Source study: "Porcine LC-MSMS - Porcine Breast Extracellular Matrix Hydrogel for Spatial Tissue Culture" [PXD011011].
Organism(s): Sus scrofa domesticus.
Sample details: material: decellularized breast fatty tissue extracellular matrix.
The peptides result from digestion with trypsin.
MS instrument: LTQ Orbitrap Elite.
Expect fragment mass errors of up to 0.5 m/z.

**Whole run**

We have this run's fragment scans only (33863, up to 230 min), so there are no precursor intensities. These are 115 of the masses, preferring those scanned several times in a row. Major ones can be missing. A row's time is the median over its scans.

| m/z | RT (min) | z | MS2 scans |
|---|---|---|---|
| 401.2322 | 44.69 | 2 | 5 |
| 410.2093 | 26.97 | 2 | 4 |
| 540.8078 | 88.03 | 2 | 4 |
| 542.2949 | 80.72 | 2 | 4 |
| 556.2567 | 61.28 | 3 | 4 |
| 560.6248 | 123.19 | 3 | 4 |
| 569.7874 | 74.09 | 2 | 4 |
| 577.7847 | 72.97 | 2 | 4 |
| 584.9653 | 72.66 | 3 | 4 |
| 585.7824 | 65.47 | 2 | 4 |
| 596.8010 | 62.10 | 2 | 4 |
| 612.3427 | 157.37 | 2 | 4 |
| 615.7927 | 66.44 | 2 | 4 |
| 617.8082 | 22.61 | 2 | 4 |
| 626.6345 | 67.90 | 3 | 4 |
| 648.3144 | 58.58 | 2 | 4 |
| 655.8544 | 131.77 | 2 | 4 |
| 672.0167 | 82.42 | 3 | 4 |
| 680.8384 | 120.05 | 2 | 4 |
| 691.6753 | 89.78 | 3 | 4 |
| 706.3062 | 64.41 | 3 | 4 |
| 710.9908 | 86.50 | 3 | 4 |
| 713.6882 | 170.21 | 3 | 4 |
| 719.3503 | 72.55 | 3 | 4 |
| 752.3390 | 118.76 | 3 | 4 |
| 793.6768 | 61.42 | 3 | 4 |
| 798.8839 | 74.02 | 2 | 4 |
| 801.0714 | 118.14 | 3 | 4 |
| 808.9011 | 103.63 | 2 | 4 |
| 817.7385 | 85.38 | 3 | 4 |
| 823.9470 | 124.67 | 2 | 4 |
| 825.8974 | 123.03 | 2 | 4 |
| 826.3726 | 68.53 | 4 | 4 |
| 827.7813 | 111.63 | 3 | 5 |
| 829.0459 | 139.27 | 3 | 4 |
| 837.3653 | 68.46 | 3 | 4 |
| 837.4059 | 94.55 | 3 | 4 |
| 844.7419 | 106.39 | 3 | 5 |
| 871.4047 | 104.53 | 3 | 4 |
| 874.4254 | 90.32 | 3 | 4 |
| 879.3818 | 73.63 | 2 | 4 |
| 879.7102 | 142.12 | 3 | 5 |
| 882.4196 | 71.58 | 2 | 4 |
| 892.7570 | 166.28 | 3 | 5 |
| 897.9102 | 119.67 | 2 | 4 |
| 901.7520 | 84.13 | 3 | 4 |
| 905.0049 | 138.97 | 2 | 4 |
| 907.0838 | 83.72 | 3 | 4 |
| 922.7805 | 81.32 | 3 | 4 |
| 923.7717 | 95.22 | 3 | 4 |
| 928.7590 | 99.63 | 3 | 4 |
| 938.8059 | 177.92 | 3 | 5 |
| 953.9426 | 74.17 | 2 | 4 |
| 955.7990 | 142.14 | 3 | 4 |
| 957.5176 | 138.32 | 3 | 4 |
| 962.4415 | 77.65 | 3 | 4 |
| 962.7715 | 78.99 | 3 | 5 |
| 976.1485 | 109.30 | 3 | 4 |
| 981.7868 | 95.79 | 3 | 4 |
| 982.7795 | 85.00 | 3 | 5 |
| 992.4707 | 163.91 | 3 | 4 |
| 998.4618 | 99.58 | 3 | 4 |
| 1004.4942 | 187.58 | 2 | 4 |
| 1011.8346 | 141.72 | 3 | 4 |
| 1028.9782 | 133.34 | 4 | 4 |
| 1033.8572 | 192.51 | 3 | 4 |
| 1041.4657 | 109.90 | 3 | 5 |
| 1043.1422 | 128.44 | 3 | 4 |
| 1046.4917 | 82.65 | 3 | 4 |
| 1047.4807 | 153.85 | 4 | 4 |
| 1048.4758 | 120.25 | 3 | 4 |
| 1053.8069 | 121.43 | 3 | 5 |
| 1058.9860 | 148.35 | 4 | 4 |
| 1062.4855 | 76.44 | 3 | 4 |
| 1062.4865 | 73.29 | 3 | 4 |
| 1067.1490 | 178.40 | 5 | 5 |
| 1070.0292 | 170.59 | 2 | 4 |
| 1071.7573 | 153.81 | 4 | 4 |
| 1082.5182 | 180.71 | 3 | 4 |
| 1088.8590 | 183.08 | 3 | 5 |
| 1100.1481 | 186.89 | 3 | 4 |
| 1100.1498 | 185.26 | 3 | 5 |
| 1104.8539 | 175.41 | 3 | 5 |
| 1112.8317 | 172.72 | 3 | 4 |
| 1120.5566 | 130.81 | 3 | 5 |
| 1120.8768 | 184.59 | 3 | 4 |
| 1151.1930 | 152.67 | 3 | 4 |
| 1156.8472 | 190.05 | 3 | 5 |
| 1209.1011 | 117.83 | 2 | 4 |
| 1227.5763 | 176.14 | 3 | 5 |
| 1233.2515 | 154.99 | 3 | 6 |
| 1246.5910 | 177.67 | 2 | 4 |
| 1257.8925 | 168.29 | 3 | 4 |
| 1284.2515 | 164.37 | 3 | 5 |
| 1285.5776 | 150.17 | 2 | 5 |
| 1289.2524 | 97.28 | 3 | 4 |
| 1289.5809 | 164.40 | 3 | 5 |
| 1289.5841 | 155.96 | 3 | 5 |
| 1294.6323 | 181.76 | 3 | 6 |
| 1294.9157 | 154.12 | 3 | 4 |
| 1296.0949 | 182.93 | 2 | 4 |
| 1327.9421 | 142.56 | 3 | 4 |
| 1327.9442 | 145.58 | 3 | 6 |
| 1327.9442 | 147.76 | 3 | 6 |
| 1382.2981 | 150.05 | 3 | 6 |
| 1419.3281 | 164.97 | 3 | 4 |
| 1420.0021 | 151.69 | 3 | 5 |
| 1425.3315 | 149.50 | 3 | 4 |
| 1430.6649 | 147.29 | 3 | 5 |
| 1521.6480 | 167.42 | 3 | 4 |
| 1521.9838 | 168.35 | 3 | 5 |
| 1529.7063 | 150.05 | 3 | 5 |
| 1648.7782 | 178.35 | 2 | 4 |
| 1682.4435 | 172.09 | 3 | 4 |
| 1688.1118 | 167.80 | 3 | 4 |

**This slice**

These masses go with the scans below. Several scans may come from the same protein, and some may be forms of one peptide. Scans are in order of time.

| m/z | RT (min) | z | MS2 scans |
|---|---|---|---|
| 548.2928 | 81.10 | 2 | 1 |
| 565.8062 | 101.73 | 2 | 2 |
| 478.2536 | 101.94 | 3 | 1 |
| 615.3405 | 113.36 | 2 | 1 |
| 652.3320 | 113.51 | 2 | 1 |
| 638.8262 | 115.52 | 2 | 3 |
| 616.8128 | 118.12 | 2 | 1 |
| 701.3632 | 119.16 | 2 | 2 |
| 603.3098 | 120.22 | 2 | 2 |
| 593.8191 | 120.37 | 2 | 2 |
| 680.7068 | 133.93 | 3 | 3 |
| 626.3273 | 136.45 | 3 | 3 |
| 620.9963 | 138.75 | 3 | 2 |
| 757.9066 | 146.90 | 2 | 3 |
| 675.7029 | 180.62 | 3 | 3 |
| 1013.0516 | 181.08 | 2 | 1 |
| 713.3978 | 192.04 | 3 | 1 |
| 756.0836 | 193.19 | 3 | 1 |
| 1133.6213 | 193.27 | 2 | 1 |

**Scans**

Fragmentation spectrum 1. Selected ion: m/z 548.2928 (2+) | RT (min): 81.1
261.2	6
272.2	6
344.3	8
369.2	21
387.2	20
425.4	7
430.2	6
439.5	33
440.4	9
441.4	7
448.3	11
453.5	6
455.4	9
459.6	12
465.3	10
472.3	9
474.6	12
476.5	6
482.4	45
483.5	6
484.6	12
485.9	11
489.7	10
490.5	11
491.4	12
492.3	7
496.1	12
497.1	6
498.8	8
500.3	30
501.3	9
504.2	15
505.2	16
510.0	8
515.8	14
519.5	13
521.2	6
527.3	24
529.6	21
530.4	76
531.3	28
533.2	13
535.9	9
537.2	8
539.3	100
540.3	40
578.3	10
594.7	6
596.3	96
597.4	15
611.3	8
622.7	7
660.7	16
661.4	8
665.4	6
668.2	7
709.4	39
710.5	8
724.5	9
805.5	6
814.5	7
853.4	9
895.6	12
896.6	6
Peak assignments: 482.4 [y(4)] | 596.3 [y(6) +GG] | 709.4 [y(7) +L] | 895.6 [y(9) +SV] | 448.3 [y(9)++] | 387.2 [b(4)] | 500.3 [b(5) +L] | 521.2 [y(5)-H2O] | 578.3 [y(6)-H2O] | 369.2 [b(4)-H2O] | 483.5 [y(4) isotope] | 501.3 [b(5) isotope] | 597.4 [y(6) isotope] | 710.5 [y(7) isotope] | 896.6 [y(9) isotope]
Shortlist:
#1 ISSVLGGGSYR [confident, 99%]
Source protein: Keratin, type I cytoskeletal 17 (LOC100737113, A0A8D1QFZ6) (or a close relative)

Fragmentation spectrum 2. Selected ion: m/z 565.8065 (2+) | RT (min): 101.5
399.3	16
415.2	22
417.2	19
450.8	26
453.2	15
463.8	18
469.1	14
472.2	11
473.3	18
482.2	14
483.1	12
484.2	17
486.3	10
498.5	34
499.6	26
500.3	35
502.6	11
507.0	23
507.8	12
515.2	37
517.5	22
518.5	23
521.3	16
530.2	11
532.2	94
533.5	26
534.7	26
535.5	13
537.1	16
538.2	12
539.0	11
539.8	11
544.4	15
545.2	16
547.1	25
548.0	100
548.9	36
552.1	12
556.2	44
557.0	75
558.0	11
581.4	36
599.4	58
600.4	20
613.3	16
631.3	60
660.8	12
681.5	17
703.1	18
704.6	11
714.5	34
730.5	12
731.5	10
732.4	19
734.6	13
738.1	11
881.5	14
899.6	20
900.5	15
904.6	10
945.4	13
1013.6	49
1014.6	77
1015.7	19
Peak assignments: 417.2 [y(4)] | 532.2 [y(5) +D] | 631.3 [y(6) +V] | 732.4 [y(7) +T] | 904.6 [y(9) +TA] | 399.3 [b(4)] | 500.3 [b(5) +T] | 599.4 [b(6) +V] | 714.5 [b(7) +D] | 899.6 [b(9) +NA] | 1013.6 [b(10) +N] | 613.3 [y(6)-H2O] | 581.4 [b(6)-H2O] | 881.5 [b(9)-H2O] | 557.0 [p-H2O++] | 600.4 [b(6) isotope] | 900.5 [b(9) isotope]
Shortlist:
#1 ILTATVDNANV [confident, 99%]
Source protein: Keratin, type I cytoskeletal 17 (LOC100737113, A0A8D1QFZ6) (or a close relative)

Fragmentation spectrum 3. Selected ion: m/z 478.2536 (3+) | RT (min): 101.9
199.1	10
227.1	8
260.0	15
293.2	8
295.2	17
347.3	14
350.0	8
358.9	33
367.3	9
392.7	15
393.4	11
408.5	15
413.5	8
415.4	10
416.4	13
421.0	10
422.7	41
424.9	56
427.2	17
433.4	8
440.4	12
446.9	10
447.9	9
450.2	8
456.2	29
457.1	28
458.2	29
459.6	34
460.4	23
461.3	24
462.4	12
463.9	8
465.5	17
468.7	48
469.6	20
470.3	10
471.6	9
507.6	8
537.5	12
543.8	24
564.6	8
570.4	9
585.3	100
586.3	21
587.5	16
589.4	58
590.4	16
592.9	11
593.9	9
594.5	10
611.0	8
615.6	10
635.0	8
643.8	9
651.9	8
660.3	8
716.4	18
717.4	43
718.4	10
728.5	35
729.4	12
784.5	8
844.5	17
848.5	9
Peak assignments: 347.3 [y(3) +SLK] | 589.4 [y(5) +IE] | 717.4 [y(6) +Q] | 848.5 [y(7) +M] | 424.9 [y(7)++] | 585.3 [b(5)] | 293.2 [b(5)++] | 716.4 [b(6) +M] | 358.9 [b(6)++] | 844.5 [b(7) +Q] | 422.7 [b(7)++] | 543.8 [b(9)++ +IE] | 643.8 [b(11)++ +SL] | 635.0 [b(11)-H2O++] | 586.3 [b(5) isotope] | 590.4 [y(5) isotope] | 718.4 [y(6) isotope]
Shortlist:
#1 RADLEMQIESLK [confident, 99%]
Source protein: Keratin, type I cytoskeletal 17 (LOC100737113, A0A8D1QFZ6) (or a close relative)

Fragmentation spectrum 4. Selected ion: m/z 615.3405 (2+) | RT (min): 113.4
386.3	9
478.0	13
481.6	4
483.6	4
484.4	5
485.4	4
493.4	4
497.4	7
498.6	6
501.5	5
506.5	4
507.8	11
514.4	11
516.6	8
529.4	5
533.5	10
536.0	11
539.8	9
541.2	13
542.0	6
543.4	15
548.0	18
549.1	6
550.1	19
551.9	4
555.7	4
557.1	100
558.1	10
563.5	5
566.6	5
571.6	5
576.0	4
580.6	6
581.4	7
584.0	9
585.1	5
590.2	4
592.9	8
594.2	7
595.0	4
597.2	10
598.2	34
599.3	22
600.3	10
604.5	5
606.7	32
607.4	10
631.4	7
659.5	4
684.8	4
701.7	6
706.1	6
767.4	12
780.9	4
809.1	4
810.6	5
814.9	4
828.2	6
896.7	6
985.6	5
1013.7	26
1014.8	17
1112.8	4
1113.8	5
Relative to scan 2, the neutral mass is about 99.07 Da heavier. Shared peaks include scan 2's b(10). Moved by the same mass: scan 2's y(4) to 516.6 (y(5) here), y(5) to 631.4 (y(6) here).
Peak assignments: 516.6 [y(5)] | 631.4 [y(6) +D] | 1013.7 [b(10)] | 1112.8 [b(11) +V] | 581.4 [b(6)-H2O] | 810.6 [b(8)-H2O] | 606.7 [p-H2O++] | 1014.8 [b(10) isotope]
Shortlist:
#1 ILTATVDNANVV [leaning, 75%]
Source protein: Keratin, type I cytoskeletal 17 (LOC100737113, A0A8D1QFZ6) (or a close relative), if the peptide is right

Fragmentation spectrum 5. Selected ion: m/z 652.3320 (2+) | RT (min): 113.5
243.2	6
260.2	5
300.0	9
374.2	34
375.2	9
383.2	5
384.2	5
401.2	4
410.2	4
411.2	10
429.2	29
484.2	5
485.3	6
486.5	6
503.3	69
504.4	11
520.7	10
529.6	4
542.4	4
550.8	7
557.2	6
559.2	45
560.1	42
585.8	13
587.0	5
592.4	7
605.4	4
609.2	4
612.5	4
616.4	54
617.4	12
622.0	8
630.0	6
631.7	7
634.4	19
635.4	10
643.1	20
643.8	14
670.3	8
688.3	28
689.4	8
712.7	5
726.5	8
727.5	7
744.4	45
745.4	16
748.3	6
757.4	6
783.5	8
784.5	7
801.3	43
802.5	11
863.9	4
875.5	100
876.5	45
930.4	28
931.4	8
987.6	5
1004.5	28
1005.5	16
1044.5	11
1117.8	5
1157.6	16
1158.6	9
Peak assignments: 260.2 [y(2) +LK] | 374.2 [y(3) +N] | 503.3 [y(4) +E] | 616.4 [y(5) +I] | 744.4 [y(6) +Q] | 875.5 [y(7) +M] | 1004.5 [y(8) +E] | 559.2 [y(9)++ +L] | 300.0 [b(3) +ADL] | 429.2 [b(4) +E] | 688.3 [b(6) +MQ] | 801.3 [b(7) +I] | 930.4 [b(8) +E] | 1044.5 [b(9) +N] | 1157.6 [b(10) +L] | 243.2 [y(2)-NH3] | 485.3 [y(4)-H2O] | 726.5 [y(6)-H2O] | 987.6 [y(8)-NH3] | 411.2 [b(4)-H2O] | 542.4 [b(5)-H2O] | 670.3 [b(6)-H2O] | 783.5 [b(7)-H2O] | 401.2 [a(4)] | 375.2 [y(3) isotope] | 504.4 [y(4) isotope] | 617.4 [y(5) isotope] | 689.4 [b(6) isotope] | 745.4 [y(6) isotope] | 802.5 [b(7) isotope] | 876.5 [y(7) isotope] | 931.4 [b(8) isotope] | 1005.5 [y(8) isotope] | 1158.6 [b(10) isotope]
Shortlist:
#1 ADLEMQIENLK [confident, 99%]
Source protein: a variant or close relative of Keratin, type I cytoskeletal 17 (LOC100737113, A0A8D1QFZ6)

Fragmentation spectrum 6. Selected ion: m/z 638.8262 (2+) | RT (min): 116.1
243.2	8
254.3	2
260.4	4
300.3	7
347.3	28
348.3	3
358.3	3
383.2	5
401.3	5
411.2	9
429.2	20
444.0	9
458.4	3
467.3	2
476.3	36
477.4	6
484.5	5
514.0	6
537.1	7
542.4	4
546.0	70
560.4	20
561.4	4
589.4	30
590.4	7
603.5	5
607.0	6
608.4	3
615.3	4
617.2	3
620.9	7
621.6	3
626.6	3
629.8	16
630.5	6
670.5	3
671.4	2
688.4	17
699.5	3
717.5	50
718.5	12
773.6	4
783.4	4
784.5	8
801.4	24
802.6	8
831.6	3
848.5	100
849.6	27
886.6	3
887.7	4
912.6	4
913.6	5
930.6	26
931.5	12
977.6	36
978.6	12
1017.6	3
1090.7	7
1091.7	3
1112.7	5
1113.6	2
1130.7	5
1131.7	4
Compared with scan 3, the neutral mass is about 156.10 Da lighter. Recurring here: that scan's y(3), y(5), y(6) and y(7). Moved by the same mass: scan 3's b(5) to 429.2 (b(4) here), b(6) to 560.4 (b(5) here), b(7) to 688.4 (b(6) here).
Peak assignments: 260.4 [y(2) +LK] | 347.3 [y(3) +S] | 476.3 [y(4) +E] | 589.4 [y(5) +I] | 717.5 [y(6) +Q] | 848.5 [y(7) +M] | 977.6 [y(8) +E] | 1090.7 [y(9) +L] | 546.0 [y(9)++] | 603.5 [y(10)++ +D] | 300.3 [b(3) +ADL] | 429.2 [b(4) +E] | 560.4 [b(5) +M] | 688.4 [b(6) +Q] | 801.4 [b(7) +I] | 930.6 [b(8) +E] | 1017.6 [b(9) +S] | 1130.7 [b(10) +L] | 243.2 [y(2)-NH3] | 458.4 [y(4)-H2O] | 699.5 [y(6)-H2O] | 831.6 [y(7)-NH3] | 411.2 [b(4)-H2O] | 542.4 [b(5)-H2O] | 783.4 [b(7)-H2O] | 912.6 [b(8)-H2O] | 401.3 [a(4)] | 629.8 [p-H2O++] | 477.4 [y(4) isotope] | 561.4 [b(5) isotope] | 590.4 [y(5) isotope] | 718.5 [y(6) isotope] | 802.6 [b(7) isotope] | 849.6 [y(7) isotope] | 931.5 [b(8) isotope] | 978.6 [y(8) isotope] | 1091.7 [y(9) isotope] | 1131.7 [b(10) isotope]
Shortlist:
#1 ADLEMQIESLK [confident, 99%]
Source protein: Keratin, type I cytoskeletal 17 (LOC100737113, A0A8D1QFZ6) (or a close relative)

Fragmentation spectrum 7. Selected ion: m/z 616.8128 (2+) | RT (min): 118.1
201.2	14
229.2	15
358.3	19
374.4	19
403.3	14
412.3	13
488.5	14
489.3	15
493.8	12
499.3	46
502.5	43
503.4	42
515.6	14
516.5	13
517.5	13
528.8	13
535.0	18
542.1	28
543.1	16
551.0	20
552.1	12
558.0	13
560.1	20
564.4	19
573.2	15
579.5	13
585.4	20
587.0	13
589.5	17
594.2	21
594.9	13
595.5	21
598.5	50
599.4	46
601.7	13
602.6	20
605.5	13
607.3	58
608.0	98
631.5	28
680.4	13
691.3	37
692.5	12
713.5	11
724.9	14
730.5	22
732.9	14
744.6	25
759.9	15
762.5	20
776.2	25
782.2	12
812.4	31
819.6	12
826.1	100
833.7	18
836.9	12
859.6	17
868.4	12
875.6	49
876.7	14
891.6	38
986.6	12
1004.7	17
Against scan 5, this peptide measures about 71.04 Da lighter. Shared peaks include scan 5's y(3), y(6), y(7) and y(8). Moved by the same mass: that scan's b(3) to 229.2 (b(2) here), b(4) to 358.3 (b(3) here), b(7) to 730.5 (b(6) here), b(8) to 859.6 (b(7) here).
Peak assignments: 374.4 [y(3) +NLK] | 744.6 [y(6) +QIE] | 875.6 [y(7) +M] | 1004.7 [y(8) +E] | 229.2 [b(2) +DL] | 358.3 [b(3) +E] | 489.3 [b(4) +M] | 730.5 [b(6) +QI] | 859.6 [b(7) +E] | 986.6 [y(8)-H2O] | 201.2 [a(2)] | 608.0 [p-H2O++] | 876.7 [y(7) isotope]
Shortlist:
#1 DLEMQIENLK [fairly confident, 95%]
Source protein: a variant or close relative of Keratin, type I cytoskeletal 17 (LOC100737113, A0A8D1QFZ6)

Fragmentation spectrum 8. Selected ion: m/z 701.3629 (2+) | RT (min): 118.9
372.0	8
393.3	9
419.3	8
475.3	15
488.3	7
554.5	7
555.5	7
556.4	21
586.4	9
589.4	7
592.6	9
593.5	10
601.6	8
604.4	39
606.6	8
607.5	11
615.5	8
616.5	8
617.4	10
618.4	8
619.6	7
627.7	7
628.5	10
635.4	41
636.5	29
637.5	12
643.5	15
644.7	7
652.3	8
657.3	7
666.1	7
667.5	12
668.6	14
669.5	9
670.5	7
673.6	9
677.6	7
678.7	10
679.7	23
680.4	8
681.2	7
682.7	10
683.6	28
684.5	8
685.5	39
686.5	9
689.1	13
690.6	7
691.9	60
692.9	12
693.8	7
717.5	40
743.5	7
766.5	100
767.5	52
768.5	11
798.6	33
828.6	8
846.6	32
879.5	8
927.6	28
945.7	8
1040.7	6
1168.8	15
Peak assignments: 475.3 [y(4)] | 604.4 [y(5) +E] | 717.5 [y(6) +I] | 846.6 [y(7) +E] | 556.4 [b(5)] | 685.5 [b(6) +E] | 798.6 [b(7) +I] | 927.6 [b(8) +E] | 1040.7 [b(9) +L] | 1168.8 [b(10) +Q] | 586.4 [y(5)-H2O] | 828.6 [y(7)-H2O] | 667.5 [b(6)-H2O] | 691.9 [p-H2O++] | 686.5 [b(6) isotope]
Shortlist:
#1 TVQNLEIELQSQ [confident, 99%]
Source protein: Keratin, type I cytoskeletal 17 (LOC100737113, A0A8D1QFZ6) (or a close relative)

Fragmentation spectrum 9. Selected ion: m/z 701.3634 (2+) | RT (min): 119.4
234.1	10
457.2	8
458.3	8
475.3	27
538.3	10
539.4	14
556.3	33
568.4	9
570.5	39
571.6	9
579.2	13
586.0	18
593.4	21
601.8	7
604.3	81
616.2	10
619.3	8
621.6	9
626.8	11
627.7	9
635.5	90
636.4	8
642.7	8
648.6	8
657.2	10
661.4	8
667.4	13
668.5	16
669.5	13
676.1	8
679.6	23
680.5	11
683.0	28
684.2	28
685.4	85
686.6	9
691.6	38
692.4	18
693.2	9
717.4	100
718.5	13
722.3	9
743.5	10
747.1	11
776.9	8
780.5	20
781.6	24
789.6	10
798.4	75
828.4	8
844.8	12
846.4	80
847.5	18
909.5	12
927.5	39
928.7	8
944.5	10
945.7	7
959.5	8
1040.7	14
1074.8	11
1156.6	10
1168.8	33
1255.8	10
The same precursor as scan 8. Recurring here: that scan's b(7), b(8), b(9), b(10), y(4), y(5), y(6) and y(7).
Peak assignments: 234.1 [y(2) +SQ] | 475.3 [y(4) +LQ] | 604.3 [y(5) +E] | 717.4 [y(6) +I] | 846.4 [y(7) +E] | 959.5 [y(8) +L] | 556.3 [b(5)] | 685.4 [b(6) +E] | 798.4 [b(7) +I] | 927.5 [b(8) +E] | 1040.7 [b(9) +L] | 1168.8 [b(10) +Q] | 457.2 [y(4)-H2O] | 828.4 [y(7)-H2O] | 538.3 [b(5)-H2O] | 667.4 [b(6)-H2O] | 780.5 [b(7)-H2O] | 909.5 [b(8)-H2O] | 692.4 [p-H2O++] | 718.5 [y(6) isotope] | 847.5 [y(7) isotope]
Shortlist:
#1 TVQNLEIELQSQ [confident, 99%]
Source protein: Keratin, type I cytoskeletal 17 (LOC100737113, A0A8D1QFZ6) (or a close relative)

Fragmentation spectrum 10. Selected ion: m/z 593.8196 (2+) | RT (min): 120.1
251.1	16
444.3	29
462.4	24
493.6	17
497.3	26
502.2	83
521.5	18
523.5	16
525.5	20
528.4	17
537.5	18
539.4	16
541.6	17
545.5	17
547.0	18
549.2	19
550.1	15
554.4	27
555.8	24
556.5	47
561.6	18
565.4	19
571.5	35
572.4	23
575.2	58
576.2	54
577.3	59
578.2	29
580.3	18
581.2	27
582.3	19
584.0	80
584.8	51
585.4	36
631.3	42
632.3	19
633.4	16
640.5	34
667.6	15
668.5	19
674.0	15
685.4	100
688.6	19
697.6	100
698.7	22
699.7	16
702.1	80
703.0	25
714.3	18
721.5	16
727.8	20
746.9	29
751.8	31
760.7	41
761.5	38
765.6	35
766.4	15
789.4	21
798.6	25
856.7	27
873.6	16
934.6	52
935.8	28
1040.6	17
Peak assignments: 502.2 [y(4)] | 631.3 [y(5) +E] | 556.5 [b(5)] | 685.4 [b(6) +E] | 798.6 [b(7) +I] | 1040.6 [b(9) +EL] | 539.4 [b(5)-NH3] | 584.8 [p-H2O++] | 632.3 [y(5) isotope]
Shortlist:
#1 TVQNLEIELQ [doubtful, 30%]
Source protein: Keratin, type I cytoskeletal 17 (LOC100737113, A0A8D1QFZ6) (or a close relative), if the peptide is right

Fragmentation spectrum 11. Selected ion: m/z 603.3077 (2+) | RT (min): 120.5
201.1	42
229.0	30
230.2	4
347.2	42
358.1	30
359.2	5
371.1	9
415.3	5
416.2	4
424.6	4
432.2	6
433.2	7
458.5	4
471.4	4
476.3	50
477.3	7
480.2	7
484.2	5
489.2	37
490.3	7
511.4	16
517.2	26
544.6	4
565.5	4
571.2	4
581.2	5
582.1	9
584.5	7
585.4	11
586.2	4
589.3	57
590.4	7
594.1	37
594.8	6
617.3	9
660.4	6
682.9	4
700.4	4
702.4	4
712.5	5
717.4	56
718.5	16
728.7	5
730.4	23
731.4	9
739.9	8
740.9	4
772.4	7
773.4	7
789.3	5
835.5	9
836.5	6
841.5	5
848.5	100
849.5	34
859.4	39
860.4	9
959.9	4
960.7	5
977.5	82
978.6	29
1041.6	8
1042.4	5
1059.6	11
Relative to scan 6, this peptide measures about 71.04 Da lighter. The peaks in common include that scan's y(3), y(4), y(5), y(6), y(7) and y(8). Moved by the same mass: scan 6's b(3) to 229.0 (b(2) here), b(4) to 358.1 (b(3) here), b(5) to 489.2 (b(4) here), b(6) to 617.3 (b(5) here), b(7) to 730.4 (b(6) here).
Peak assignments: 347.2 [y(3) +SLK] | 476.3 [y(4) +E] | 589.3 [y(5) +I] | 717.4 [y(6) +Q] | 848.5 [y(7) +M] | 977.5 [y(8) +E] | 229.0 [b(2) +DL] | 358.1 [b(3) +E] | 489.2 [b(4) +M] | 617.3 [b(5) +Q] | 730.4 [b(6) +I] | 859.4 [b(7) +E] | 1059.6 [b(9) +SL] | 700.4 [y(6)-NH3] | 712.5 [b(6)-H2O] | 841.5 [b(7)-H2O] | 1041.6 [b(9)-H2O] | 201.1 [a(2)] | 702.4 [a(6)] | 594.1 [p-H2O++] | 477.3 [y(4) isotope] | 490.3 [b(4) isotope] | 590.4 [y(5) isotope] | 718.5 [y(6) isotope] | 731.4 [b(6) isotope] | 849.5 [y(7) isotope] | 860.4 [b(7) isotope] | 978.6 [y(8) isotope]
Shortlist:
#1 DLEMQIESLK [confident, 99%]
Source protein: Keratin, type I cytoskeletal 17 (LOC100737113, A0A8D1QFZ6) (or a close relative)

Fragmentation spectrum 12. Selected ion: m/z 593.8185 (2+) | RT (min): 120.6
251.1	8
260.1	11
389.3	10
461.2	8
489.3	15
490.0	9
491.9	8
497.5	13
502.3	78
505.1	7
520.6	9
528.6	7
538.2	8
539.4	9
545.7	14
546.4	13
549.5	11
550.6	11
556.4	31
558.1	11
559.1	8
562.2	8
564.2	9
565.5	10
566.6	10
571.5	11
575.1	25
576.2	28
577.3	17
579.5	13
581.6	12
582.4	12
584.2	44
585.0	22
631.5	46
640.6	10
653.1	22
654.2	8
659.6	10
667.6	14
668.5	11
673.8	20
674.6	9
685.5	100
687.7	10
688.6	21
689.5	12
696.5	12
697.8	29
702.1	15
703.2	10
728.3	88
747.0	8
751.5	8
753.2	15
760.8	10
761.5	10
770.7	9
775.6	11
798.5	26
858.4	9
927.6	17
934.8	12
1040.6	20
Compared with scan 8, the neutral mass is about 215.09 Da lighter. The peaks in common include scan 8's b(5), b(6), b(7), b(8) and b(9). Moved by the same mass: that scan's y(4) to 260.1 (y(2) here), y(5) to 389.3 (y(3) here), y(6) to 502.3 (y(4) here), y(7) to 631.5 (y(5) here).
Peak assignments: 260.1 [y(2) +LQ] | 389.3 [y(3) +E] | 502.3 [y(4) +I] | 631.5 [y(5) +E] | 556.4 [b(5)] | 685.5 [b(6) +E] | 798.5 [b(7) +I] | 927.6 [b(8) +E] | 1040.6 [b(9) +L]
Shortlist:
#1 TVQNLEIELQ [confident, 99%]
Source protein: Keratin, type I cytoskeletal 17 (LOC100737113, A0A8D1QFZ6) (or a close relative)

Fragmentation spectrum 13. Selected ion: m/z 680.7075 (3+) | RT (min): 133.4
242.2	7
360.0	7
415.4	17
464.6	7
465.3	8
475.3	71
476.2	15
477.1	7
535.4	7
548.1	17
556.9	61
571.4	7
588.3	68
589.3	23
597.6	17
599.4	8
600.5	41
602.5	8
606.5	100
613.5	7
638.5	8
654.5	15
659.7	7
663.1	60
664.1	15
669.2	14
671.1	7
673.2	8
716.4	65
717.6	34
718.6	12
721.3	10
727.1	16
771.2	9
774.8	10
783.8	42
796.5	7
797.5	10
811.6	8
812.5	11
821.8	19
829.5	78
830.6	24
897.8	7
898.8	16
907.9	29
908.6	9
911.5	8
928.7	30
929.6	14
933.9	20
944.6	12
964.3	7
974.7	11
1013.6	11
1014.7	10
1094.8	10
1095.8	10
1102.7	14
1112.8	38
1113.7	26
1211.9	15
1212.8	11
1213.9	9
Peak assignments: 475.3 [y(4)] | 588.3 [y(5) +I] | 716.4 [y(6) +Q] | 829.5 [y(7) +L] | 928.7 [y(8) +V] | 721.3 [y(13)++] | 771.2 [y(14)++ +V] | 821.8 [y(15)++ +T] | 907.9 [y(17)++ +TA] | 964.3 [y(18)++ +L] | 599.4 [b(6)] | 1013.6 [b(10)] | 556.9 [b(11)++ +V] | 606.5 [b(12)++ +V] | 663.1 [b(13)++ +L] | 727.1 [b(14)++ +Q] | 783.8 [b(15)++ +I] | 933.9 [b(18)++ +DNA] | 911.5 [y(8)-NH3] | 548.1 [b(11)-H2O++] | 597.6 [b(12)-H2O++] | 812.5 [y(7)-NH3 or y(15)-H2O++] | 476.2 [y(4) isotope] | 589.3 [y(5) isotope] | 717.6 [y(6) isotope] | 830.6 [y(7) isotope] | 929.6 [y(8) isotope]
Shortlist:
#1 ILTATVDNANVVLQIDNAR [confident, 99%]
Source protein: Keratin, type I cytoskeletal 17 (LOC100737113, A0A8D1QFZ6) (or a close relative)

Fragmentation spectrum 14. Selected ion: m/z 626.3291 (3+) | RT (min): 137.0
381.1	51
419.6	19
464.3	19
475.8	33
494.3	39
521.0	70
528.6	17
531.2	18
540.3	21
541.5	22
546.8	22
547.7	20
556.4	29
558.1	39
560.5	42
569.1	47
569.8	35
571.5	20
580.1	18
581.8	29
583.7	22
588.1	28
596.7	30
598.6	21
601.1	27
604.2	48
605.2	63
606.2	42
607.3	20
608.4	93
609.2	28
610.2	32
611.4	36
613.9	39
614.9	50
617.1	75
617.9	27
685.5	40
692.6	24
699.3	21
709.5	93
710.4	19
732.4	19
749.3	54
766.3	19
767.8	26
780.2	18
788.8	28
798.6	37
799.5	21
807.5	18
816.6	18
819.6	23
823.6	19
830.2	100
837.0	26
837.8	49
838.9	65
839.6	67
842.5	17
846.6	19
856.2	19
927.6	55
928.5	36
Against scan 9, this peptide measures about 475.25 Da heavier. Shared peaks include scan 9's b(5), b(6), b(7) and b(8). Moved by the same mass: that scan's y(2) to 709.5 (y(6) here).
Peak assignments: 381.1 [y(3) +SM(ox)K] | 494.3 [y(4) +L] | 709.5 [y(6) +SQ] | 837.8 [y(7) +Q] | 475.8 [y(8)++ +L] | 540.3 [y(9)++ +E] | 556.4 [b(5)] | 685.5 [b(6) +E] | 798.6 [b(7) +I] | 927.6 [b(8) +E] | 464.3 [b(8)++] | 521.0 [b(9)++ +L] | 692.6 [b(12)++ +QSQ] | 749.3 [b(13)++ +L] | 710.4 [y(6) isotope] | 799.5 [b(7) isotope] | 928.5 [b(8) isotope]
Shortlist:
#1 TVQNLEIELQSQLSM(ox)K [confident, 99%]
Source protein: Keratin, type I cytoskeletal 17 (LOC100737113, A0A8D1QFZ6) (or a close relative)

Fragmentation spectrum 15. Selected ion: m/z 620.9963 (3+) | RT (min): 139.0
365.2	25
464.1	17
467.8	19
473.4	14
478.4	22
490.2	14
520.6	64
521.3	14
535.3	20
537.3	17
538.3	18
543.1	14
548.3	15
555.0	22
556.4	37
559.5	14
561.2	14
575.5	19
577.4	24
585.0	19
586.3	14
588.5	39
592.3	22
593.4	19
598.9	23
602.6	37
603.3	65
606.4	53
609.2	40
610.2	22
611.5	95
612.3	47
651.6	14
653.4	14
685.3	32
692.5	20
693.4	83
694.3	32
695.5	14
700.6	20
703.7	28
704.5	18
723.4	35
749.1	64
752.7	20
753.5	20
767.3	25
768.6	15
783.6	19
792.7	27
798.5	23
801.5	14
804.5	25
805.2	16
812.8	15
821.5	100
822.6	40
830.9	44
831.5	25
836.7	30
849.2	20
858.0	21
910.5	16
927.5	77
Against scan 14, the neutral mass is about 16.00 Da lighter. Shared peaks include that scan's b(5), b(6), b(7), b(8), b(12)++ and b(13)++. Shifted by that mass, divided by the ion's charge: scan 14's y(3) to 365.2, y(4) to 478.4, y(6) to 693.4, y(7) to 821.5, y(8)++ to 467.8.
Peak assignments: 365.2 [y(3) +SMK] | 478.4 [y(4) +L] | 606.4 [y(5) +Q] | 693.4 [y(6) +S] | 821.5 [y(7) +Q] | 467.8 [y(8)++ +L] | 653.4 [y(11)++ +EIE] | 767.3 [y(13)++ +NL] | 830.9 [y(14)++ +Q] | 556.4 [b(5)] | 685.3 [b(6) +E] | 798.5 [b(7) +I] | 927.5 [b(8) +E] | 585.0 [b(10)++ +LQ] | 692.5 [b(12)++ +SQ] | 749.1 [b(13)++ +L] | 792.7 [b(14)++ +S] | 858.0 [b(15)++ +M] | 694.3 [y(6) isotope] | 822.6 [y(7) isotope]
Shortlist:
#1 TVQNLEIELQSQLSMK [confident, 99%]
Source protein: Keratin, type I cytoskeletal 17 (LOC100737113, A0A8D1QFZ6) (or a close relative)

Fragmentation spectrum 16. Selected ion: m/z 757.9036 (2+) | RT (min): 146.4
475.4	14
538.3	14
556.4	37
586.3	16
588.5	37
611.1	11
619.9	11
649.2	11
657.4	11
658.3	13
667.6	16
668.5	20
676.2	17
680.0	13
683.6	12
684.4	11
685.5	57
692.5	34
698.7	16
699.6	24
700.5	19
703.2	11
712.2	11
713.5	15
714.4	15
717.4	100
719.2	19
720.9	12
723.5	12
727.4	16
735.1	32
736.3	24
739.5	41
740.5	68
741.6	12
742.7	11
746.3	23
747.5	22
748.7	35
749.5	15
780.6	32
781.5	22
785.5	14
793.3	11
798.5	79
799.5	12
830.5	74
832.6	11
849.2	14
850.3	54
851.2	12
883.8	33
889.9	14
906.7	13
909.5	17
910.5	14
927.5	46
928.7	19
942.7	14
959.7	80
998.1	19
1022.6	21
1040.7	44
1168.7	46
Relative to scan 9, this peptide measures about 113.08 Da heavier. The peaks in common include that scan's b(5), b(6), b(7), b(8), b(9) and b(10). Shifted by that mass: that scan's y(4) to 588.5 (y(5) here), y(5) to 717.4 (y(6) here), y(6) to 830.5 (y(7) here), y(7) to 959.7 (y(8) here).
Peak assignments: 475.4 [y(4)] | 588.5 [y(5) +L] | 717.4 [y(6) +E] | 830.5 [y(7) +I] | 959.7 [y(8) +E] | 556.4 [b(5)] | 685.5 [b(6) +E] | 798.5 [b(7) +I] | 927.5 [b(8) +E] | 1040.7 [b(9) +L] | 1168.7 [b(10) +Q] | 538.3 [b(5)-H2O] | 909.5 [b(8)-H2O] | 1022.6 [b(9)-H2O] | 748.7 [p-H2O++] | 799.5 [b(7) isotope]
Shortlist:
#1 TVQNLEIELQSQL [confident, 99%]
Source protein: Keratin, type I cytoskeletal 17 (LOC100737113, A0A8D1QFZ6) (or a close relative)

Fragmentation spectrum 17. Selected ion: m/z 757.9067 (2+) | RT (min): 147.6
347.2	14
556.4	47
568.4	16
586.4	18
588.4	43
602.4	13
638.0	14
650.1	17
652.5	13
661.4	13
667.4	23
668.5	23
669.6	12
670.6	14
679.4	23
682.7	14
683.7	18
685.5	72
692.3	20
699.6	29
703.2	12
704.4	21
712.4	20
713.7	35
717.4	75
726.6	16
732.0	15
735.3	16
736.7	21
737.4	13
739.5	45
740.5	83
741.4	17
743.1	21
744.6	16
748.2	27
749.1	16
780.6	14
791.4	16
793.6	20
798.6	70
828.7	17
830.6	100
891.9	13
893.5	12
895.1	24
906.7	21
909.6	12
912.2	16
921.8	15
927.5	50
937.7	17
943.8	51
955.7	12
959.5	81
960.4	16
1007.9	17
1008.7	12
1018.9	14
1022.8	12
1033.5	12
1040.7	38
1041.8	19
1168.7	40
The same precursor as scan 16. Shared peaks include scan 16's b(7), b(8), b(9), b(10), y(5), y(6), y(7) and y(8).
Peak assignments: 347.2 [y(3) +SQL] | 588.4 [y(5) +LQ] | 717.4 [y(6) +E] | 830.6 [y(7) +I] | 959.5 [y(8) +E] | 556.4 [b(5)] | 685.5 [b(6) +E] | 798.6 [b(7) +I] | 927.5 [b(8) +E] | 1040.7 [b(9) +L] | 1168.7 [b(10) +Q] | 667.4 [b(6)-H2O] | 780.6 [b(7)-H2O] | 909.6 [b(8)-H2O] | 960.4 [y(8) isotope] | 1041.8 [b(9) isotope]
Shortlist:
#1 TVQNLEIELQSQL [confident, 99%]
Source protein: Keratin, type I cytoskeletal 17 (LOC100737113, A0A8D1QFZ6) (or a close relative)

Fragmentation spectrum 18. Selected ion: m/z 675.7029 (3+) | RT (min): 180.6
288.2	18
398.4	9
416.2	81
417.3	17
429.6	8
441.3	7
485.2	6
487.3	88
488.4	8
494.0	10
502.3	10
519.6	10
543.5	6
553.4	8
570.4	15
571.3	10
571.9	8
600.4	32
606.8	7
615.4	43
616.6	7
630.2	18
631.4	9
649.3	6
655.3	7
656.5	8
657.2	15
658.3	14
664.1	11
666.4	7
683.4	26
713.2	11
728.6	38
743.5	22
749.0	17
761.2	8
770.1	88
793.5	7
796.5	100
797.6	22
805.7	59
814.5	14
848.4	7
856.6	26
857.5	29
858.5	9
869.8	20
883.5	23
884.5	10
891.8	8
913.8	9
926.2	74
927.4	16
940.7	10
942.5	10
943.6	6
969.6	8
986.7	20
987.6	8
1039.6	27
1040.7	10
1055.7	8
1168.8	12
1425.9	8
Peak assignments: 288.2 [y(2) +LR] | 416.2 [y(3) +Q] | 487.3 [y(4) +A] | 600.4 [y(5) +L] | 857.5 [y(7) +EQ] | 429.6 [y(7)++] | 986.7 [y(8) +E] | 494.0 [y(8)++] | 543.5 [y(9)++ +V] | 571.9 [y(10)++ +G] | 615.4 [y(11)++ +S] | 913.8 [y(16)++] | 441.3 [b(4)] | 570.4 [b(5) +E] | 683.4 [b(6) +L] | 796.5 [b(7) +I] | 883.5 [b(8) +S] | 940.7 [b(9) +G] | 1039.6 [b(10) +V] | 1168.8 [b(11) +E] | 649.3 [b(12)++ +E] | 1425.9 [b(13) +Q] | 770.1 [b(14)++ +L] | 805.7 [b(15)++ +A] | 869.8 [b(16)++ +Q] | 926.2 [b(17)++ +L] | 398.4 [y(3)-H2O] | 553.4 [b(5)-NH3] | 666.4 [b(6)-NH3] | 761.2 [b(14)-H2O++] | 655.3 [a(6)] | 728.6 [y(6) or y(13)++] | 417.3 [y(3) isotope] | 488.4 [y(4) isotope] | 797.6 [b(7) isotope] | 858.5 [y(7) isotope] | 884.5 [b(8) isotope] | 987.6 [y(8) isotope] | 1040.7 [b(10) isotope]
Shortlist:
#1 AQIQELISGVEEQLAQLR [confident, 99%]
Source protein: Keratin, type I cytoskeletal 17 (LOC100737113, A0A8D1QFZ6) (or a close relative)

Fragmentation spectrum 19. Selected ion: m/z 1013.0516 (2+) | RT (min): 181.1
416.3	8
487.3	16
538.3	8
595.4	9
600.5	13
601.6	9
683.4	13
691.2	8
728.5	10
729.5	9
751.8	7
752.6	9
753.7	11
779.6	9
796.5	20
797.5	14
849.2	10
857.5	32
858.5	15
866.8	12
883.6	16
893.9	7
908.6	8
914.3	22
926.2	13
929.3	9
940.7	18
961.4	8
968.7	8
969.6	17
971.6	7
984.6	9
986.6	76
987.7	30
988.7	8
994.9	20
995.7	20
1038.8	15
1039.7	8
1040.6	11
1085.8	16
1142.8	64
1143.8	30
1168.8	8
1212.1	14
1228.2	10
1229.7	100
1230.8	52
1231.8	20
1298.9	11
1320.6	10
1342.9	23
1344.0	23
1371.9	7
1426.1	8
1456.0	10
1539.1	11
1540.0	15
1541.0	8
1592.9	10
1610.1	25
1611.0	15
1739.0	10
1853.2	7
The same neutral mass as scan 18, at another charge and at about the same time. Recurring here: that scan's b(9), b(11), b(13), y(3), y(4), y(5), y(7) and y(8).
Peak assignments: 416.3 [y(3) +QLR] | 487.3 [y(4) +A] | 600.5 [y(5) +L] | 728.5 [y(6) +Q] | 857.5 [y(7) +E] | 986.6 [y(8) +E] | 1085.8 [y(9) +V] | 1142.8 [y(10) +G] | 1229.7 [y(11) +S] | 1342.9 [y(12) +I] | 1456.0 [y(13) +L] | 683.4 [b(6)] | 796.5 [b(7) +I] | 883.6 [b(8) +S] | 940.7 [b(9) +G] | 1168.8 [b(11) +VE] | 1426.1 [b(13) +EQ] | 1539.1 [b(14) +L] | 1610.1 [b(15) +A] | 969.6 [y(8)-NH3] | 779.6 [b(7)-NH3] | 1592.9 [b(15)-NH3] | 968.7 [y(8)-H2O or y(17)-H2O++] | 858.5 [y(7) isotope] | 987.7 [y(8) isotope] | 1143.8 [y(10) isotope] | 1230.8 [y(11) isotope] | 1344.0 [y(12) isotope] | 1611.0 [b(15) isotope]
Shortlist:
#1 AQIQELISGVEEQLAQLR [confident, 99%]
Source protein: Keratin, type I cytoskeletal 17 (LOC100737113, A0A8D1QFZ6) (or a close relative)

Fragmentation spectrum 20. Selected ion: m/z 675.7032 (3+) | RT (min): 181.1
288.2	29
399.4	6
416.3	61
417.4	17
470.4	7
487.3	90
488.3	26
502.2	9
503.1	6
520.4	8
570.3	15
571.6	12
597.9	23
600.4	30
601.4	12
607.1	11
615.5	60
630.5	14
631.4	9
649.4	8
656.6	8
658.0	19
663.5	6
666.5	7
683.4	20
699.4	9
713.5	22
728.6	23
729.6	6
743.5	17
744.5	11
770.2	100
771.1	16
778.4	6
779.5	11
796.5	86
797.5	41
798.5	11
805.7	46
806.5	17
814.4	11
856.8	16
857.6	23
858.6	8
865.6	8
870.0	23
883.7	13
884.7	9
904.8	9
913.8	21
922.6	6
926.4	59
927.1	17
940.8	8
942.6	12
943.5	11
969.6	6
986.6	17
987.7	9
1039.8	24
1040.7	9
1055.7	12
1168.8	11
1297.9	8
Same neutral mass as scan 19, at another charge and at about the same time. The peaks in common include scan 19's b(7), b(8), b(11), y(3), y(4), y(5), y(7) and y(8).
Peak assignments: 288.2 [y(2) +LR] | 416.3 [y(3) +Q] | 487.3 [y(4) +A] | 600.4 [y(5) +L] | 857.6 [y(7) +EQ] | 986.6 [y(8) +E] | 615.5 [y(11)++ +SGV] | 913.8 [y(16)++] | 570.3 [b(5)] | 683.4 [b(6) +L] | 796.5 [b(7) +I] | 883.7 [b(8) +S] | 1039.8 [b(10) +GV] | 520.4 [b(10)++] | 1168.8 [b(11) +E] | 649.4 [b(12)++ +E] | 713.5 [b(13)++ +Q] | 770.2 [b(14)++ +L] | 805.7 [b(15)++ +A] | 926.4 [b(17)++ +QL] | 470.4 [y(4)-NH3] | 969.6 [y(8)-NH3] | 666.5 [b(6)-NH3] | 778.4 [b(7)-H2O] | 779.5 [b(7)-NH3] | 865.6 [b(8)-H2O] | 922.6 [b(9)-H2O] | 728.6 [y(6) or y(13)++] | 417.4 [y(3) isotope] | 488.3 [y(4) isotope] | 601.4 [y(5) isotope] | 797.5 [b(7) isotope] | 858.6 [y(7) isotope] | 884.7 [b(8) isotope] | 987.7 [y(8) isotope] | 1040.7 [b(10) isotope]
Shortlist:
#1 AQIQELISGVEEQLAQLR [confident, 99%]
Source protein: Keratin, type I cytoskeletal 17 (LOC100737113, A0A8D1QFZ6) (or a close relative)

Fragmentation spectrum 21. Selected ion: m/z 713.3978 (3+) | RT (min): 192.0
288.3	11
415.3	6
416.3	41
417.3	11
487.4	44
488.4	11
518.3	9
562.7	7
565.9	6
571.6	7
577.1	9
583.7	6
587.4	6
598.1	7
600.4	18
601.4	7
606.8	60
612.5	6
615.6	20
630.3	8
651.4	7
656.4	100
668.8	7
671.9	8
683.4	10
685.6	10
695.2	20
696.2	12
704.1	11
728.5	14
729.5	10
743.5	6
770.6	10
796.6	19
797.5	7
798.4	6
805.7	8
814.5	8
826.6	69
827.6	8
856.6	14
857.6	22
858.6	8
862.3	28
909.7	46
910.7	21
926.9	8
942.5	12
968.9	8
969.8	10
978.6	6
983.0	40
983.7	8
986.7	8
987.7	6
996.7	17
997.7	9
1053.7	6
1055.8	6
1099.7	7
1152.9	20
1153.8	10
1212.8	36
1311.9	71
Relative to scan 19, this peptide measures about 113.08 Da heavier. The peaks in common include that scan's y(3), y(4), y(5), y(6), y(7) and y(8). Shifted by that mass: that scan's b(6) to 796.6 (b(7) here), b(7) to 909.7 (b(8) here), b(8) to 996.7 (b(9) here), b(9) to 1053.7 (b(10) here).
Peak assignments: 288.3 [y(2) +LR] | 416.3 [y(3) +Q] | 487.4 [y(4) +A] | 600.4 [y(5) +L] | 728.5 [y(6) +Q] | 857.6 [y(7) +E] | 986.7 [y(8) +E] | 615.6 [y(11)++ +SGV] | 671.9 [y(12)++ +I] | 683.4 [b(6)] | 796.6 [b(7) +L] | 909.7 [b(8) +I] | 996.7 [b(9) +S] | 1053.7 [b(10) +G] | 1152.9 [b(11) +V] | 577.1 [b(11)++] | 826.6 [b(15)++] | 862.3 [b(16)++ +A] | 983.0 [b(18)++ +QL] | 1212.8 [y(11)-NH3] | 978.6 [b(9)-H2O] | 417.3 [y(3) isotope] | 488.4 [y(4) isotope] | 601.4 [y(5) isotope] | 797.5 [b(7) isotope] | 858.6 [y(7) isotope] | 910.7 [b(8) isotope] | 987.7 [y(8) isotope] | 997.7 [b(9) isotope] | 1153.8 [b(11) isotope]
Shortlist:
#1 LAQIQELISGVEEQLAQLR [confident, 99%]
Source protein: Keratin, type I cytoskeletal 17 (LOC100737113, A0A8D1QFZ6) (or a close relative)

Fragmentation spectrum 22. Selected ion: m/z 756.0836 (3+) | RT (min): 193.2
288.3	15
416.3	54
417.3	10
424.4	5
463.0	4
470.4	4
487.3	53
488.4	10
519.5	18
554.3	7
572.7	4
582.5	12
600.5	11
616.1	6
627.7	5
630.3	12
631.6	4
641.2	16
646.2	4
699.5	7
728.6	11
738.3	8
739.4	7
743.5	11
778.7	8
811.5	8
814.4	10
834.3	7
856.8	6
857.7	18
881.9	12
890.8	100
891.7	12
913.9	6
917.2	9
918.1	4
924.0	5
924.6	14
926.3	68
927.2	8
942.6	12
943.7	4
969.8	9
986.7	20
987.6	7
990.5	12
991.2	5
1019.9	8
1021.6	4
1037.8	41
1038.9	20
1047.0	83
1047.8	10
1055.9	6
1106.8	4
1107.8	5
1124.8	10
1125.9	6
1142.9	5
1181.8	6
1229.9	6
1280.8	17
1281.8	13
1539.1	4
Compared with scan 21, this peptide measures about 128.06 Da heavier. Recurring here: that scan's y(2), y(3), y(4), y(5), y(6), y(7) and y(8). Shifted by that mass: that scan's b(6) to 811.5 (b(7) here), b(7) to 924.6 (b(8) here), b(9) to 1124.8 (b(10) here), b(10) to 1181.8 (b(11) here), b(11) to 1280.8 (b(12) here).
Peak assignments: 288.3 [y(2) +LR] | 416.3 [y(3) +Q] | 487.3 [y(4) +A] | 600.5 [y(5) +L] | 728.6 [y(6) +Q] | 857.7 [y(7) +E] | 986.7 [y(8) +E] | 1229.9 [y(11) +SGV] | 811.5 [b(7)] | 924.6 [b(8) +L] | 519.5 [b(9)++ +I] | 1124.8 [b(10) +S] | 1181.8 [b(11) +G] | 1280.8 [b(12) +V] | 641.2 [b(12)++] | 834.3 [b(15)++ +EEQ] | 890.8 [b(16)++ +L] | 926.3 [b(17)++ +A] | 990.5 [b(18)++ +Q] | 1047.0 [b(19)++ +L] | 470.4 [y(4)-NH3] | 424.4 [b(4)-NH3] | 917.2 [b(17)-H2O++] | 582.5 [b(11)-H2O++ or y(5)-H2O] | 1037.8 [b(9) or b(19)-H2O++] | 417.3 [y(3) isotope] | 488.4 [y(4) isotope] | 987.6 [y(8) isotope] | 1125.9 [b(10) isotope] | 1281.8 [b(12) isotope]
Shortlist:
#1 QLAQIQELISGVEEQLAQLR [confident, 99%]
Source protein: Keratin, type I cytoskeletal 17 (LOC100737113, A0A8D1QFZ6) (or a close relative)

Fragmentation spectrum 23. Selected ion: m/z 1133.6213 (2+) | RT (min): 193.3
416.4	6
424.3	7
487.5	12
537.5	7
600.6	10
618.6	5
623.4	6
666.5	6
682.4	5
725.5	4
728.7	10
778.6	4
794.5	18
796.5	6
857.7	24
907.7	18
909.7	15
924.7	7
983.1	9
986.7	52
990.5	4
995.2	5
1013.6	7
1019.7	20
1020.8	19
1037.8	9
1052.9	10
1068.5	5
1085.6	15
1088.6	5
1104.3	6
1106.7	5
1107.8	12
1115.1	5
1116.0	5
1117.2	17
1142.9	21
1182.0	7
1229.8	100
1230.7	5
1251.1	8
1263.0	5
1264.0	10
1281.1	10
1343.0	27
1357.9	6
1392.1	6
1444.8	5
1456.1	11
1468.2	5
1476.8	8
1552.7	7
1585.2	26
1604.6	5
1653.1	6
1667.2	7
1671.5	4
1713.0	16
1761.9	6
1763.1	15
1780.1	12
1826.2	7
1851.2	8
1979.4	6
Same neutral mass as scan 22, in a different charge state and at about the same time. The peaks in common include that scan's b(12), y(3), y(4), y(5), y(6), y(7), y(8) and y(11).
Peak assignments: 416.4 [y(3) +QLR] | 487.5 [y(4) +A] | 600.6 [y(5) +L] | 728.7 [y(6) +Q] | 857.7 [y(7) +E] | 986.7 [y(8) +E] | 1085.6 [y(9) +V] | 1142.9 [y(10) +G] | 1229.8 [y(11) +S] | 1343.0 [y(12) +I] | 1456.1 [y(13) +L] | 1585.2 [y(14) +E] | 1713.0 [y(15) +Q] | 1826.2 [y(16) +I] | 682.4 [b(6)] | 924.7 [b(8) +EL] | 1037.8 [b(9) +I] | 1182.0 [b(11) +SG] | 1281.1 [b(12) +V] | 1667.2 [b(15) +EEQ] | 1780.1 [b(16) +L] | 1851.2 [b(17) +A] | 1979.4 [b(18) +Q] | 424.3 [b(4)-NH3] | 537.5 [b(5)-NH3] | 794.5 [b(7)-NH3] | 907.7 [b(8)-NH3] | 1019.7 [b(9)-H2O] | 1106.7 [b(10)-H2O] | 1107.8 [b(10)-NH3] | 1263.0 [b(12)-H2O] | 1264.0 [b(12)-NH3] | 1392.1 [b(13)-H2O] | 1761.9 [b(16)-H2O] | 1763.1 [b(16)-NH3] | 1230.7 [y(11) isotope]
Shortlist:
#1 QLAQIQELISGVEEQLAQLR [confident, 99%]
Source protein: Keratin, type I cytoskeletal 17 (LOC100737113, A0A8D1QFZ6) (or a close relative)

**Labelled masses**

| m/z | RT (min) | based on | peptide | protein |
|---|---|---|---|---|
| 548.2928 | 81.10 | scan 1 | ISSVLGGGSYR | Keratin, type I cytoskeletal 17 (A0A8D1QFZ6) (or a close relative) |
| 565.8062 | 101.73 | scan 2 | ILTATVDNANV | Keratin, type I cytoskeletal 17 (A0A8D1QFZ6) (or a close relative) |
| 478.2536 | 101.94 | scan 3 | RADLEMQIESLK | Keratin, type I cytoskeletal 17 (A0A8D1QFZ6) (or a close relative) |
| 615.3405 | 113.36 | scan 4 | ILTATVDNANVV (uncertain) | Keratin, type I cytoskeletal 17 (A0A8D1QFZ6) (or a close relative), if the peptide is right |
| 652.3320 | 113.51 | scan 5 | ADLEMQIENLK | a variant or close relative of Keratin, type I cytoskeletal 17 (A0A8D1QFZ6) |
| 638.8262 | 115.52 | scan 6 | ADLEMQIESLK | Keratin, type I cytoskeletal 17 (A0A8D1QFZ6) (or a close relative) |
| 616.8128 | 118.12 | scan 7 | DLEMQIENLK | a variant or close relative of Keratin, type I cytoskeletal 17 (A0A8D1QFZ6) |
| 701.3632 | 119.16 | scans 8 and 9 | TVQNLEIELQSQ | Keratin, type I cytoskeletal 17 (A0A8D1QFZ6) (or a close relative) |
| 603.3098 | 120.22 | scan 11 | DLEMQIESLK | Keratin, type I cytoskeletal 17 (A0A8D1QFZ6) (or a close relative) |
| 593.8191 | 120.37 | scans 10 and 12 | TVQNLEIELQ | Keratin, type I cytoskeletal 17 (A0A8D1QFZ6) (or a close relative) |
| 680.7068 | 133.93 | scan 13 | ILTATVDNANVVLQIDNAR | Keratin, type I cytoskeletal 17 (A0A8D1QFZ6) (or a close relative) |
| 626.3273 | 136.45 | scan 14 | TVQNLEIELQSQLSM(ox)K | Keratin, type I cytoskeletal 17 (A0A8D1QFZ6) (or a close relative) |
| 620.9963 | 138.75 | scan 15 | TVQNLEIELQSQLSMK | Keratin, type I cytoskeletal 17 (A0A8D1QFZ6) (or a close relative) |
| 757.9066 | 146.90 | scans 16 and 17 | TVQNLEIELQSQL | Keratin, type I cytoskeletal 17 (A0A8D1QFZ6) (or a close relative) |
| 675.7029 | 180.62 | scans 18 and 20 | AQIQELISGVEEQLAQLR | Keratin, type I cytoskeletal 17 (A0A8D1QFZ6) (or a close relative) |
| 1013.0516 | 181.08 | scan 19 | AQIQELISGVEEQLAQLR | Keratin, type I cytoskeletal 17 (A0A8D1QFZ6) (or a close relative) |
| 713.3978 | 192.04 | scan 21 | LAQIQELISGVEEQLAQLR | Keratin, type I cytoskeletal 17 (A0A8D1QFZ6) (or a close relative) |
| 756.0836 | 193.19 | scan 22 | QLAQIQELISGVEEQLAQLR | Keratin, type I cytoskeletal 17 (A0A8D1QFZ6) (or a close relative) |
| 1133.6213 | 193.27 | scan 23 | QLAQIQELISGVEEQLAQLR | Keratin, type I cytoskeletal 17 (A0A8D1QFZ6) (or a close relative) |

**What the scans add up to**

- Scans 1, 2, 3, 5, 6, 7, 8, 9, 11, 12, 13, 14, 15, 16, 17, 18, 19, 20, 21, 22 and 23: 15 peptides of Keratin, type I cytoskeletal 17 (LOC100737113, A0A8D1QFZ6) or of its close relatives. Scans 4 and 10 may belong here too.